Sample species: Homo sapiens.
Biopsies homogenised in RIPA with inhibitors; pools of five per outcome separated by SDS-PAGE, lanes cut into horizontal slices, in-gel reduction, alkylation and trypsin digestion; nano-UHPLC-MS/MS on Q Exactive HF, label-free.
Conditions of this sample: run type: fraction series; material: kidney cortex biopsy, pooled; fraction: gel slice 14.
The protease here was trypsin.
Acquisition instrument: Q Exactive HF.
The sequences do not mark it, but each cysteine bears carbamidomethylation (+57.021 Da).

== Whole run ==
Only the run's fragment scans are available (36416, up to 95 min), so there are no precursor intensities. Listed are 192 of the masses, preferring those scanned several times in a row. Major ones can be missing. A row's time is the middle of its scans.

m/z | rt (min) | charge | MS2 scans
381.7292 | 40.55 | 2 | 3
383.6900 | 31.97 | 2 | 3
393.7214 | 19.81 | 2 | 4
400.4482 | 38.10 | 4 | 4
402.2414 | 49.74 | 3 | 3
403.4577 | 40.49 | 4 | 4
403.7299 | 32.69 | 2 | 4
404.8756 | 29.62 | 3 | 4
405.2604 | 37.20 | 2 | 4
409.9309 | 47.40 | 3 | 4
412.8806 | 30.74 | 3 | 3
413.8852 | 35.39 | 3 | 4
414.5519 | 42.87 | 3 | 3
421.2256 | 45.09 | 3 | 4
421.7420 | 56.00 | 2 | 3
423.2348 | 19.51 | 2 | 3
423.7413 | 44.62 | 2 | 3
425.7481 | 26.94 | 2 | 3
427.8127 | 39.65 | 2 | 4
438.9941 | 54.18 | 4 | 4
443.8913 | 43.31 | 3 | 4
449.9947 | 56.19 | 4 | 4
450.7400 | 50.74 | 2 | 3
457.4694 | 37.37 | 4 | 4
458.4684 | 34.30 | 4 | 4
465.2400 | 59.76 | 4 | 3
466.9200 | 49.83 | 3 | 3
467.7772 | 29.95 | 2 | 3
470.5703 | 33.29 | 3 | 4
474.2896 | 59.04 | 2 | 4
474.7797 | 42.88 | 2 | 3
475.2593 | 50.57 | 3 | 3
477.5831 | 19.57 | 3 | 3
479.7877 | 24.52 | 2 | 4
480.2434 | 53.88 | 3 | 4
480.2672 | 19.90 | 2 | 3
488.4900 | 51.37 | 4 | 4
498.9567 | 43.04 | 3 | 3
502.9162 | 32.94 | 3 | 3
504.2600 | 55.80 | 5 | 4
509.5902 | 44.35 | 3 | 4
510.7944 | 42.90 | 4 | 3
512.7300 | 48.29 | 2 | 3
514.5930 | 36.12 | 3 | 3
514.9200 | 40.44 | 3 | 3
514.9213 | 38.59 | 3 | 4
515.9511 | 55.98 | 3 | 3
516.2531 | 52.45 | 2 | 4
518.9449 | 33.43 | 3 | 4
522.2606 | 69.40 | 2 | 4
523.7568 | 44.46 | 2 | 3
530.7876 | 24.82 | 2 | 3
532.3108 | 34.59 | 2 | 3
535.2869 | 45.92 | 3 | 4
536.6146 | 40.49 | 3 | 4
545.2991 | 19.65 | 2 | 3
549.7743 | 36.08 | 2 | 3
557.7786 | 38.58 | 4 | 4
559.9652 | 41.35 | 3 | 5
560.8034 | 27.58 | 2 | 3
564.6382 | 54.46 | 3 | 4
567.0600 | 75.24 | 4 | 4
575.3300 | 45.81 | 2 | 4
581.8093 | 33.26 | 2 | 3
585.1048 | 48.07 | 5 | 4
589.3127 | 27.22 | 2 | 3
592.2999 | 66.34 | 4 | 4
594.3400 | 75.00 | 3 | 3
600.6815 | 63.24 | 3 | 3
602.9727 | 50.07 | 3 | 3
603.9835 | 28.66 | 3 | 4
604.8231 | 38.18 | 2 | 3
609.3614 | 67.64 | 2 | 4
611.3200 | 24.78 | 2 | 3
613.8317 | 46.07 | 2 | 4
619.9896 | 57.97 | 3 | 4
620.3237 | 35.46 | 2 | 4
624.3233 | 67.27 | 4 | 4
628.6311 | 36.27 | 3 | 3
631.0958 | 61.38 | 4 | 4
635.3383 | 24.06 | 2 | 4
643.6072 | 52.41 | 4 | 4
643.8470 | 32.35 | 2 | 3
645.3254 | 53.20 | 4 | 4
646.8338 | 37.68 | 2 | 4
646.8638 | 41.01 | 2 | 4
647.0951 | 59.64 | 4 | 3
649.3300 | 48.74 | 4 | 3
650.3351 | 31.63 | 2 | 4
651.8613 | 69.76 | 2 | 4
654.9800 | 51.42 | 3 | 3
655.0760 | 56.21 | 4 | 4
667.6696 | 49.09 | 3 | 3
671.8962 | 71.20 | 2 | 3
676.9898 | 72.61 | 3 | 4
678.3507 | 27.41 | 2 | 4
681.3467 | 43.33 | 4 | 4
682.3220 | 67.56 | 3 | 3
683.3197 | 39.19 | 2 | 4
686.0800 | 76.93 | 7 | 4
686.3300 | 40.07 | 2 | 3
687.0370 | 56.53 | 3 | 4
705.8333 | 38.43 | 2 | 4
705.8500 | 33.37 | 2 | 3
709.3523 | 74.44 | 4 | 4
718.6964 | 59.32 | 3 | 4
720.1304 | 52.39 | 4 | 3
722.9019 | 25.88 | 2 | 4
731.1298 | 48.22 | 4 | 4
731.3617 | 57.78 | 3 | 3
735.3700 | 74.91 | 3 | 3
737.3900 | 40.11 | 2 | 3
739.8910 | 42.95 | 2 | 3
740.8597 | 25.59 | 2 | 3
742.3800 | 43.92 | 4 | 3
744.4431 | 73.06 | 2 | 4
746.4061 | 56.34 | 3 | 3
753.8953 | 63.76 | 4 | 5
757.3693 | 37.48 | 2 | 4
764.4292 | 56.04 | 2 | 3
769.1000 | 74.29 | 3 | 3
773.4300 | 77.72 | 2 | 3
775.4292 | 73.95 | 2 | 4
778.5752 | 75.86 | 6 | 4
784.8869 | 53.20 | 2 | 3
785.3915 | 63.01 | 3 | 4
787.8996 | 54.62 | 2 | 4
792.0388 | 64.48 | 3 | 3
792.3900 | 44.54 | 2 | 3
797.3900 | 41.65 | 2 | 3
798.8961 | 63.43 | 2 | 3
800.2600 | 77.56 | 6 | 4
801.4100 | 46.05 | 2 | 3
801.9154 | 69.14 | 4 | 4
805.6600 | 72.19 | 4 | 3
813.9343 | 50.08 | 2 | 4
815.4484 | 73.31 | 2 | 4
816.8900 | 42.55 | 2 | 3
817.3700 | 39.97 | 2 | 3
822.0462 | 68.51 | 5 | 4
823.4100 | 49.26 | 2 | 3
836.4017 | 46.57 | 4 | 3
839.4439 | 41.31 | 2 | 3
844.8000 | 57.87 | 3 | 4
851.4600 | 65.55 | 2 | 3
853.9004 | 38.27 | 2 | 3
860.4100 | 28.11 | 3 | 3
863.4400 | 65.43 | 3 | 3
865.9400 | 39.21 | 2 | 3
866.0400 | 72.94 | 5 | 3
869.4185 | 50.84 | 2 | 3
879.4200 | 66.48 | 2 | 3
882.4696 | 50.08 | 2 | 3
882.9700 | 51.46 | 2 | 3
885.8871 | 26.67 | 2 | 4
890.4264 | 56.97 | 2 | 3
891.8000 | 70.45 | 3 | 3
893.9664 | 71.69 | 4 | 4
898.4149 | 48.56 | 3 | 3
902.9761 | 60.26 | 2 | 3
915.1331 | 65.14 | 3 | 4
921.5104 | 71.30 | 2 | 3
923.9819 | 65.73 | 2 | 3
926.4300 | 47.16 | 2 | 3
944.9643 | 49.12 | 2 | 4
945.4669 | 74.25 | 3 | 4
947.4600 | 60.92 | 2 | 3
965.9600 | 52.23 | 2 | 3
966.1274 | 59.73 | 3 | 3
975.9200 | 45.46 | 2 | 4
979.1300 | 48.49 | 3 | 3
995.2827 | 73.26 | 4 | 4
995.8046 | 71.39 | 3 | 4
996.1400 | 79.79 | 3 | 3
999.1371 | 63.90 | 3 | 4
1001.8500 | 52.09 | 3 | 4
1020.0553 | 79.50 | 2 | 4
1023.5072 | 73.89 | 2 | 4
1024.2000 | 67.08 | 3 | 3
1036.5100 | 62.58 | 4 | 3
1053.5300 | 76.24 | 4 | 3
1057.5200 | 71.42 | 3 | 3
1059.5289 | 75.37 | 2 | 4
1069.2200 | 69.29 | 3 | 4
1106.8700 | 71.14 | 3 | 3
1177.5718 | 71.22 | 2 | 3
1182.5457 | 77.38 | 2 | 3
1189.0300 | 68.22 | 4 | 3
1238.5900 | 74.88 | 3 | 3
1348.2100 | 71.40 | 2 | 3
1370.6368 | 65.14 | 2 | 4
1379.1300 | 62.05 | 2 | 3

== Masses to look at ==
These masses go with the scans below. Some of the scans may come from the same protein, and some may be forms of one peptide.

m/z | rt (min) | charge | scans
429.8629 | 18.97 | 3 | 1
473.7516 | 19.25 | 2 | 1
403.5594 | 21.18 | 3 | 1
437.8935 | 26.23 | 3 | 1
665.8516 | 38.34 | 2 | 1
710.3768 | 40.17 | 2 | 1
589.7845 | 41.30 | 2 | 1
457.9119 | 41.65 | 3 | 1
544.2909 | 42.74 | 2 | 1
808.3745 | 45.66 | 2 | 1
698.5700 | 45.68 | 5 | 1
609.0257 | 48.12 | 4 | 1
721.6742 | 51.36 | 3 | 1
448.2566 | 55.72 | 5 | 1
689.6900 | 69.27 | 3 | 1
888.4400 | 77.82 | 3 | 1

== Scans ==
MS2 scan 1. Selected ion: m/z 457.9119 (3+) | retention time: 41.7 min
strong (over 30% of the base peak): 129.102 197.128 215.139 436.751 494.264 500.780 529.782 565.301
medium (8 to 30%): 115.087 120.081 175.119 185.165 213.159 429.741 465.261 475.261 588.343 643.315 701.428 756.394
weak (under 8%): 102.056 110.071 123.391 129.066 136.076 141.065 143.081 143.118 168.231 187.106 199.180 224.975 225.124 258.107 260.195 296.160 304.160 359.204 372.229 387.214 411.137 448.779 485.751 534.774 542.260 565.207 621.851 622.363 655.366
What each peak is: y2 +RE at 304.160, y6++ at 387.214, y7++ +V at 436.751, y8++ +D at 494.264, y9++ +A at 529.782, y10++ +A at 565.301, y5-NH3 at 643.315, y6-NH3 at 756.394, y8-NH3++ at 485.751, b2-H2O at 225.124, b3-H2O at 296.160, a1 at 102.056, a2 at 215.139, int(AA-CO) at 115.087, int(AA) at 143.081, int(VL-CO) at 185.165, int(VL) at 213.159, int(AAD) at 258.107
Top hit: ELAADVLRAERE
ID confidence: 99%
Source protein: Aromatic-L-amino-acid decarboxylase (DDC, P20711)

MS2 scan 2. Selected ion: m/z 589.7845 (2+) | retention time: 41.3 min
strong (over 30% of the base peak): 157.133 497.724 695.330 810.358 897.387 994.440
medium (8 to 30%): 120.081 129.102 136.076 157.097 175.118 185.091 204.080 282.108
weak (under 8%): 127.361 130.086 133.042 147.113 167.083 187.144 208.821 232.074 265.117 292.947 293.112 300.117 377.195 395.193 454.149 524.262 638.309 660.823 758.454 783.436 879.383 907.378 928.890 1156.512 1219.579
What each peak is: y1 +R at 175.118, y3 +AM at 377.195, y4 +F at 524.262, y5 +N at 638.309, y6 +G at 695.330, y7 +D at 810.358, y8 +S at 897.387, y9 +P at 994.440, y9++ at 497.724, y8-H2O at 879.383, a2 at 157.133, int(PS-CO) at 157.097, int(PS-H2O) at 167.083, int(PS) at 185.091, int(PSD-H2O) at 282.108, int(PSD) at 300.117, imm F at 120.081
Top hit: AIPSDGNFAMR
ID confidence: 99%
Source protein: Aromatic-L-amino-acid decarboxylase (DDC, P20711)

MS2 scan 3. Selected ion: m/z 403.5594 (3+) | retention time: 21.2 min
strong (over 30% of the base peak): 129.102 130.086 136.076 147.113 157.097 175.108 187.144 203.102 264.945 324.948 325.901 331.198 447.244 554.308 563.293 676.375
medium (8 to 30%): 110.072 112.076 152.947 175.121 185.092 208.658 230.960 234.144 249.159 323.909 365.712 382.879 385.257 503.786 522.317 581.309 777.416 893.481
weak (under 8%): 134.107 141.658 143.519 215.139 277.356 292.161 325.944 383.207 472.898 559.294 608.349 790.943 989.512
What each peak is: y1 +K at 147.113, y2 +S at 234.144, y3 +P at 331.198, y6++ +KRD at 365.712, y7 +Y at 893.481, y7++ at 447.244, y8++ +I at 503.786, y9++ +T at 554.308, b2 +TT at 203.102, y1-H2O at 129.102, y1-NH3 at 130.086, y3-H2O++ at 157.097, b2-H2O at 185.092, a2 at 175.108, int(TI-CO) at 187.144, int(TI) at 215.139, int(YKRD) at 563.293, imm Y at 136.076
Top hit: TTIYKRDPSK
ID confidence: 99%
Source protein: Proliferation-associated protein 2G4 (PA2G4, Q9UQ80)

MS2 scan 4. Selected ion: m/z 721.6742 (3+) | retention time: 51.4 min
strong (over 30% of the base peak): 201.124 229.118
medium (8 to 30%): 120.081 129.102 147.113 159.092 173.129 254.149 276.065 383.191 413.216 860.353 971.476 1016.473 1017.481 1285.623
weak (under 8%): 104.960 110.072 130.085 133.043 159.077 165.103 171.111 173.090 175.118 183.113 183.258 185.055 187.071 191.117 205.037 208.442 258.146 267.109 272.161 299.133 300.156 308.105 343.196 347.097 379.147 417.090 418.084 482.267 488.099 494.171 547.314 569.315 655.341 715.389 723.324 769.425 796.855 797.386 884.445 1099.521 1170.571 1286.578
What each peak is: y1 +K at 147.113, y3 +HE at 413.216, y5 +EI at 655.341, y7 +TQ at 884.445, y8 +S at 971.476, y9 +Q at 1099.521, y10 +A at 1170.571, y11 +D at 1285.623, y12++ +C at 723.324, y13++ +F at 796.855, b2 +DL at 229.118, b3 +A at 300.156, y1-H2O at 129.102, y1-NH3 at 130.085, y2-H2O at 258.146, b4-H2O at 383.191, b5-H2O at 482.267, a2 at 201.124, a3 at 272.161, int(DA-CO) at 159.077, int(VA) at 171.111, int(AT) at 173.090, int(DA) at 187.071, int(HE) at 267.109, int(CD) at 276.065, int(FC) at 308.105, int(ATVA) at 343.196, int(AFC) at 379.147, int(AFCD) at 494.171, imm H at 110.072, imm F at 120.081, imm C(cam) at 133.043
Top hit: DLATVAFCDAQSTQEIHEK
ID confidence: 99%
Source protein: C-terminal-binding protein 2 (CTBP2, P56545)

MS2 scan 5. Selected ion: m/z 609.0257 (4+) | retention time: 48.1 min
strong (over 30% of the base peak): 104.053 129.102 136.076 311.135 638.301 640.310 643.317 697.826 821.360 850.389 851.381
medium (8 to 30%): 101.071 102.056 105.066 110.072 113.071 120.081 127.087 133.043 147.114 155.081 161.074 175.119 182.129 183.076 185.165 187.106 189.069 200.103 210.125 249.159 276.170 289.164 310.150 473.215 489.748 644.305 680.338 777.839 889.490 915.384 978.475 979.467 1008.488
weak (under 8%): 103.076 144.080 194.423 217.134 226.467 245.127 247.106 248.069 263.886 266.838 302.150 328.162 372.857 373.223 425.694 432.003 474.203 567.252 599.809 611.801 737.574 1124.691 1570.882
What each peak is: y4 at 638.301, y6 +PD at 850.389, y6++ at 425.694, y7 +K at 978.475, y7++ at 489.748, y9++ +PF at 611.801, y10++ +G at 640.310, y11++ +D at 697.826, y12++ +C at 777.839, y13++ +S at 821.360, y15++ +GM at 915.384, b2 +QA at 200.103, b3 +Q at 328.162, b2-NH3 at 183.076, b3-H2O at 310.150, b3-NH3 at 311.135, b4-H2O at 473.215, b4-NH3 at 474.203, b6-H2O at 643.317, b6-NH3 at 644.305, a1 at 101.071, int(GP-CO) at 127.087, int(GP) at 155.081, int(GM-CO) at 161.074, int(GM) at 189.069, int(PF-CO) at 217.134, int(PF) at 245.127, int(SC) at 248.069, int(FK) at 276.170, int(LGM) at 302.150, int(PFK) at 373.223, imm M at 104.053, imm H at 110.072, imm F at 120.081, imm C(cam) at 133.043, imm Y at 136.076
Top hit: QAQYLGMSCDGPFKPDHYRY
ID confidence: 99%
Source protein: Adenosylhomocysteinase (AHCY, P23526)

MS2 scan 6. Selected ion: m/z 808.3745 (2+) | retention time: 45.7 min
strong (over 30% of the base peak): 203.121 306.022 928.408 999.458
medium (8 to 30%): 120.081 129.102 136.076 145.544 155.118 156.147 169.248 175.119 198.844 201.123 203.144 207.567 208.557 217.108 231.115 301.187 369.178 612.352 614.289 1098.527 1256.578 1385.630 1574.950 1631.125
What each peak is: y1 +R at 175.119, y4 +EFY at 614.289, y7 +AQD at 928.408, y8 +A at 999.458, y9 +V at 1098.527, y11 +GT at 1256.578, y12 +E at 1385.630, b2 +VM at 231.115, a2 at 203.121, int(TV) at 201.123, imm F at 120.081, imm Y at 136.076
Top hit: VMEGTVAAQDEFYR
ID confidence: 99%
Source protein: Tyrosine-protein kinase CSK (CSK, P41240)

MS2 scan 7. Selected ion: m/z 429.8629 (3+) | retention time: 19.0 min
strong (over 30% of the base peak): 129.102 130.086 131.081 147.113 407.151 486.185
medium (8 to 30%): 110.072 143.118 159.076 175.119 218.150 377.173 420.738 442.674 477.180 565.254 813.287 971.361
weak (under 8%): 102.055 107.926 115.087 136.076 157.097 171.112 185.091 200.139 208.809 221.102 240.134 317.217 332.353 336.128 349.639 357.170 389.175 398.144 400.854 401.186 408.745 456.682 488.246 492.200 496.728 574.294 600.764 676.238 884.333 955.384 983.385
What each peak is: y1 +K at 147.113, y2 +A at 218.150, y3 +V at 317.217, y8++ at 496.728, y9++ +H at 565.254, y9+++ at 377.173, y10+++ +A at 400.854, b2 +SA at 159.076, b8 at 971.361, b8++ at 486.185, y1-H2O at 129.102, y1-NH3 at 130.086, y2-H2O at 200.139, b8-H2O++ at 477.180, a2 at 131.081, int(VA-CO) at 143.118, int(VA) at 171.112, imm E at 102.055, imm H at 110.072, y10+++ isotope at 401.186
Top hit: SAHRDCEDVAK
ID confidence: 99%
Source protein: Armadillo repeat-containing protein 6 (ARMC6, Q6NXE6)

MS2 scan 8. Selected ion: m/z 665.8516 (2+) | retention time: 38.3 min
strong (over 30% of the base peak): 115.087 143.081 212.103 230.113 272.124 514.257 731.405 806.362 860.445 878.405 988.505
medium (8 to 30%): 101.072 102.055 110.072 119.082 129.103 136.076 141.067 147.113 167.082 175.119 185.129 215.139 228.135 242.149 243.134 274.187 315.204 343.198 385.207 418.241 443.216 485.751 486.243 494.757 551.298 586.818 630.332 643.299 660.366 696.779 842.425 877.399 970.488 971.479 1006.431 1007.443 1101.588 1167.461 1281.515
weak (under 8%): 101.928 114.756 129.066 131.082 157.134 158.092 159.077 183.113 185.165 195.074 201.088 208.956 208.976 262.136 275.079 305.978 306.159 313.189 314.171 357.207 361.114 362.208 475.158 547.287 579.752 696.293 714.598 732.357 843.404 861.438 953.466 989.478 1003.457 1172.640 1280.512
What each peak is: y1 +K at 147.113, y2 +D at 262.136, y3 +R at 418.241, y4 +E at 547.287, y5 +L at 660.366, y6 +A at 731.405, y7 +E at 860.445, y8 +Q at 988.505, y8++ at 494.757, y9 +L at 1101.588, y9++ at 551.298, y10++ +A at 586.818, y11++ +S at 630.332, b2 +AS at 159.077, b3 +A at 230.113, b4 +L at 343.198, y1-H2O at 129.103, y8-H2O at 970.488, y8-NH3 at 971.479, y8-H2O++ at 485.751, y8-NH3++ at 486.243, b2-H2O at 141.067, b3-H2O at 212.103, a2 at 131.082, a4 at 315.204, int(AL-CO) at 157.134, int(AL) at 185.129, int(EA) at 201.088, int(LE-CO) at 215.139, int(LQ) at 242.149, int(LE) at 243.134, int(ALQ) at 313.189, int(EAL) at 314.171, imm Q at 101.072, imm E at 102.055
Top hit: ASALQEALERDK
ID confidence: 99%
Source protein: Aromatic-L-amino-acid decarboxylase (DDC, P20711)
Probable second peptide in the scan: AAELVTQNCEAYEAHMR, charge 3, m/z 664.97; its peaks: b2 at 143.081, y1 at 175.119, b3 at 272.124, y2 at 306.159, b4 at 385.207, y3 at 443.216, y4 at 514.257, y5 at 643.299, y6 at 806.362, y7 at 877.399, y10 at 1280.512

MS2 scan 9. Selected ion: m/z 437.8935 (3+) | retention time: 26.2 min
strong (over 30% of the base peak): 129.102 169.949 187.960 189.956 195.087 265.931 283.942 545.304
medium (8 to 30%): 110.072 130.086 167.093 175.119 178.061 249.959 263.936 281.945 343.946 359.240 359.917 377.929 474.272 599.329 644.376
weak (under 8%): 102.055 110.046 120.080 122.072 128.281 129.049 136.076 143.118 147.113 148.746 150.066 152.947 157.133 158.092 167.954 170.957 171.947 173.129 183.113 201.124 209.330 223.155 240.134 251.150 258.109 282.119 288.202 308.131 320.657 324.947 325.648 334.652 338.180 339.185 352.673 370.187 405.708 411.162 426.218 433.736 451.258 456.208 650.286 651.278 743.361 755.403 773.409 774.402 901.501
What each peak is: y1 +R at 175.119, y2 +I at 288.202, y3 +A at 359.240, y5 +AD at 545.304, y6 +V at 644.376, y7 +E at 773.409, y8 +K at 901.501, y8++ at 451.258, b2 +GH at 195.087, b3 +S at 282.119, b4 +E at 411.162, b6++ +KE at 334.652, y1-NH3 at 158.092, y7-H2O at 755.403, b6-H2O at 650.286, b6-NH3 at 651.278, b6-H2O++ at 325.648, a2 at 167.093, int(ADA) at 258.109, imm E at 102.055, imm H at 110.072
Top hit: GHSEKEVADAIR
ID confidence: 99%
Source protein: 45 kDa calcium-binding protein (SDF4, Q9BRK5)

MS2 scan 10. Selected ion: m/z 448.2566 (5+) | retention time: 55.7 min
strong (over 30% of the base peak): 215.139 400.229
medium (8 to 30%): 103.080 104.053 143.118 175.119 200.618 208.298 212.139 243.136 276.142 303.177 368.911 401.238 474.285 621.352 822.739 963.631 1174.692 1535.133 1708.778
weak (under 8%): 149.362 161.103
What each peak is: y1 +R at 175.119, y3 +GA at 303.177, y4 +P at 400.229, y4++ at 200.618, imm M at 104.053
Top hit: M[+15.9949]AAAAASLRGVVLGPRGAGLPGAR selected as M+2
ID confidence: 60%
Source protein: Cytochrome c1, heme protein, mitochondrial (CYC1, P08574), if the peptide is right

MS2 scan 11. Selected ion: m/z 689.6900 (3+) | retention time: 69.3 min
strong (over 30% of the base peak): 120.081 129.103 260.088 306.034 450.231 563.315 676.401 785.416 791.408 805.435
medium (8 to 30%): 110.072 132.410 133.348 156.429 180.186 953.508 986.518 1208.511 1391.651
What each peak is: y4 at 450.231, y5 +I at 563.315, y6 +I at 676.401, y7 +E at 805.435, y13++ at 791.408, b3 +SGD at 260.088, b12 at 1391.651, imm F at 120.081
Top hit: SGDLLMRDNLFEIITSSR
ID confidence: 90%
Source protein: Pleckstrin homology domain-containing family A member 2 (PLEKHA2, Q9HB19)

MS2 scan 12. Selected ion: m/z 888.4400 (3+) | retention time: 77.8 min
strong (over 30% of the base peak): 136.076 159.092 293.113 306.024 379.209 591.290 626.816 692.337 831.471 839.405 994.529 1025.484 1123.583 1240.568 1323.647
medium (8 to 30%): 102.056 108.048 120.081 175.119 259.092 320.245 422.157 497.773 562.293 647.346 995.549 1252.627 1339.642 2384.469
What each peak is: y1 +R at 175.119, y3 +GF at 379.209, y5 +PD at 591.290, y6 +T at 692.337, y7 +F at 839.405, y8 +W at 1025.484, y10 +SQ at 1240.568, y11 +V at 1339.642, b5 at 647.346, b7 +AL at 831.471, b8 +Y at 994.529, b8++ at 497.773, b9 +E at 1123.583, b9++ at 562.293, b10 +E at 1252.627, b10++ at 626.816, b11 +A at 1323.647, int(EE) at 259.092, int(YE) at 293.113, int(YEE) at 422.157, imm E at 102.056, imm F at 120.081, imm Y at 136.076, imm W at 159.092
Top hit: RLFTEALYEEAVSQWFTPDGFR selected as M+1
ID confidence: 99%
Source protein: Protein-lysine N-trimethyltransferase SMYD5 (SMYD5, Q6GMV2)

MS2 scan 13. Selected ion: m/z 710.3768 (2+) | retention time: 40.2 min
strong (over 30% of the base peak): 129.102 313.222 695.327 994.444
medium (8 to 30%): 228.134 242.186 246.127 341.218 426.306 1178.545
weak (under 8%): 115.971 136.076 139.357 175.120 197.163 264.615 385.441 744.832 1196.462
Compared with scan 2, this peptide measures about 241.18 Da heavier. Shared peaks include that scan's y1, y6 and y9.
What each peak is: y1 +R at 175.120, y6 at 695.327, y9 +PSD at 994.444, b2 +LK at 242.186, b3 +A at 313.222, b4 +I at 426.306
Top hit: LKAIPSDGNFAMR
ID confidence: 90%
Source protein: Aromatic-L-amino-acid decarboxylase (DDC, P20711)

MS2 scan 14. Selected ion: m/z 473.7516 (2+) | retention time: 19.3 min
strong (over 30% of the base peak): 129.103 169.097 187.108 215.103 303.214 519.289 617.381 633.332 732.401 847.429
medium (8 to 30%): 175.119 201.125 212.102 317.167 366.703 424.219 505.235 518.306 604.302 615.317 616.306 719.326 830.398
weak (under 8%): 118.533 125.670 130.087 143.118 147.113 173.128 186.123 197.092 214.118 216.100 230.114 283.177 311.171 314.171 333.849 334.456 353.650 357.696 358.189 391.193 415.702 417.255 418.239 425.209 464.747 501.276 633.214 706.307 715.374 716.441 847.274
What each peak is: y1 +K at 147.113, y2 +R at 303.214, y3 +D at 418.239, y4 +T at 519.289, y5 +N at 633.332, y5++ at 317.167, y6 +V at 732.401, y6++ at 366.703, y7 +D at 847.429, y7++ at 424.219, b2 +VD at 215.103, b3 +V at 314.171, y1-H2O at 129.103, y1-NH3 at 130.087, y4-H2O at 501.276, y5-H2O at 615.317, y5-NH3 at 616.306, y6-NH3 at 715.374, y6-H2O++ at 357.696, y6-NH3++ at 358.189, y7-NH3 at 830.398, y7-NH3++ at 415.702, b2-H2O at 197.092, a2 at 187.108, parent-H2O++ at 464.747, int(VN-CO) at 186.123, int(VN) at 214.118, int(NT) at 216.100
Top hit: VDVNTDRK
ID confidence: 99%
Source protein: 45 kDa calcium-binding protein (SDF4, Q9BRK5)
Probable second peptide in the scan: GATVVTGGKR, charge 2, m/z 473.28; its peaks: y1 at 175.119, b3 at 230.114, y4 at 417.255, y5 at 518.306, y7 at 716.441

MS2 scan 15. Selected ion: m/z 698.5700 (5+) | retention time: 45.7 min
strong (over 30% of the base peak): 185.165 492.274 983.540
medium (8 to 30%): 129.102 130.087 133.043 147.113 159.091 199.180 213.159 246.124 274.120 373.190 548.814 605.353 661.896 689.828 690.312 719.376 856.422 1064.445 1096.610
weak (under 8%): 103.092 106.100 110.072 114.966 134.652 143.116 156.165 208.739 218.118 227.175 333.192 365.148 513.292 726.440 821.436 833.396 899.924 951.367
What each peak is: y8 at 983.540, y8++ at 492.274, y9 +I at 1096.610, y9++ at 548.814, y10++ +L at 605.353, y11++ +I at 661.896, b2 +VL at 213.159, a2 at 185.165, int(IL-CO) at 199.180, int(IL) at 227.175, imm H at 110.072, imm W at 159.091
Top hit: VLNSYWVGEDSTYKFFEVILIDPFHKAIR selected as M+2
ID confidence: 50%
Runners-up: VICILSHPIKNTNDANSCQIIIPQNQVNRK selected as M+1 15%; VLN[+0.9840]SYWVGEDSTYKFFEVILIDPFHKAIR selected as M+1 5%
Source protein: Large ribosomal subunit protein eL15 (RPL15, P61313), if the peptide is right

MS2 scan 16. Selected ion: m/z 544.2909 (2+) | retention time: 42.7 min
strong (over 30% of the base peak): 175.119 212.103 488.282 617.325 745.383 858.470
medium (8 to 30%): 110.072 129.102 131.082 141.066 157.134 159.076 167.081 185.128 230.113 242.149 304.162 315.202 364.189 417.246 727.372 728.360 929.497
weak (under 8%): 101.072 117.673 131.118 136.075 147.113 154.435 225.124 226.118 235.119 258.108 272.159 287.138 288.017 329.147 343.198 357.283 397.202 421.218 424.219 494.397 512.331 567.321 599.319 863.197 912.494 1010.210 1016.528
Compared with scan 8, the neutral mass is about 243.12 Da lighter. Shared peaks include scan 8's b2, b3 and b4. Shifted by that mass: that scan's y3 to 175.119 (y1 here), y4 to 304.162 (y2 here), y5 to 417.246 (y3 here), y6 to 488.282 (y4 here), y7 to 617.325 (y5 here).
What each peak is: y1 +R at 175.119, y2 +E at 304.162, y3 +L at 417.246, y4 +A at 488.282, y5 +E at 617.325, y6 +Q at 745.383, y7 +L at 858.470, y8 +A at 929.497, y9 +S at 1016.528, b2 +AS at 159.076, b3 +A at 230.113, b4 +L at 343.198, y2-NH3 at 287.138, y5-H2O at 599.319, y6-H2O at 727.372, y6-NH3 at 728.360, y6-H2O++ at 364.189, b2-H2O at 141.066, b3-H2O at 212.103, a2 at 131.082, a4 at 315.202, int(AL-CO) at 157.134, int(AL) at 185.128, int(LQ) at 242.149, int(QE) at 258.108, int(SAL) at 272.159, int(QEA) at 329.147, imm Q at 101.072
Top hit: ASALQEALER
ID confidence: 99%
Source protein: Aromatic-L-amino-acid decarboxylase (DDC, P20711)

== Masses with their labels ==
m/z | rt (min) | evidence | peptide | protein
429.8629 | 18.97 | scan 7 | SAHRDCEDVAK | ARMC6
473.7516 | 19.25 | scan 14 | VDVNTDRK | SDF4
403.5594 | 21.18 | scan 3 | TTIYKRDPSK | PA2G4
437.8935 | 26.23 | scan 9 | GHSEKEVADAIR | SDF4
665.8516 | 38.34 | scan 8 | ASALQEALERDK | DDC
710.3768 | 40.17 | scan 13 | LKAIPSDGNFAMR | DDC
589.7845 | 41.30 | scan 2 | AIPSDGNFAMR | DDC
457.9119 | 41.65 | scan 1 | ELAADVLRAERE | DDC
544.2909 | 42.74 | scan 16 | ASALQEALER | DDC
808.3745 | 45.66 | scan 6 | VMEGTVAAQDEFYR | CSK
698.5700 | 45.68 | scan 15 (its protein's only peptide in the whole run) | VLNSYWVGEDSTYKFFEVILIDPFHKAIR selected as M+2 (uncertain) | RPL15, if the peptide is right (rests on one peptide)
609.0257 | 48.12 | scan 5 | QAQYLGMSCDGPFKPDHYRY | AHCY
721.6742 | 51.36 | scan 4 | DLATVAFCDAQSTQEIHEK | CTBP2
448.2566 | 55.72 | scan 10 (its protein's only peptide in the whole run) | M[+15.9949]AAAAASLRGVVLGPRGAGLPGAR selected as M+2 (uncertain) | CYC1, if the peptide is right (rests on one peptide)
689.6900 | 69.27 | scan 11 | SGDLLMRDNLFEIITSSR | PLEKHA2
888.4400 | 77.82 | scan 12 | RLFTEALYEEAVSQWFTPDGFR selected as M+1 | SMYD5

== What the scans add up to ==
- Scans 1, 2, 8, 13 and 16: 5 peptides of Aromatic-L-amino-acid decarboxylase (DDC, P20711). These scans cover residues 206-230 and 469-480 of its 480 residues.
- Scans 9 and 14: 2 peptides of 45 kDa calcium-binding protein (SDF4, Q9BRK5). These scans cover residues 110-117 and 171-182 of its 362 residues.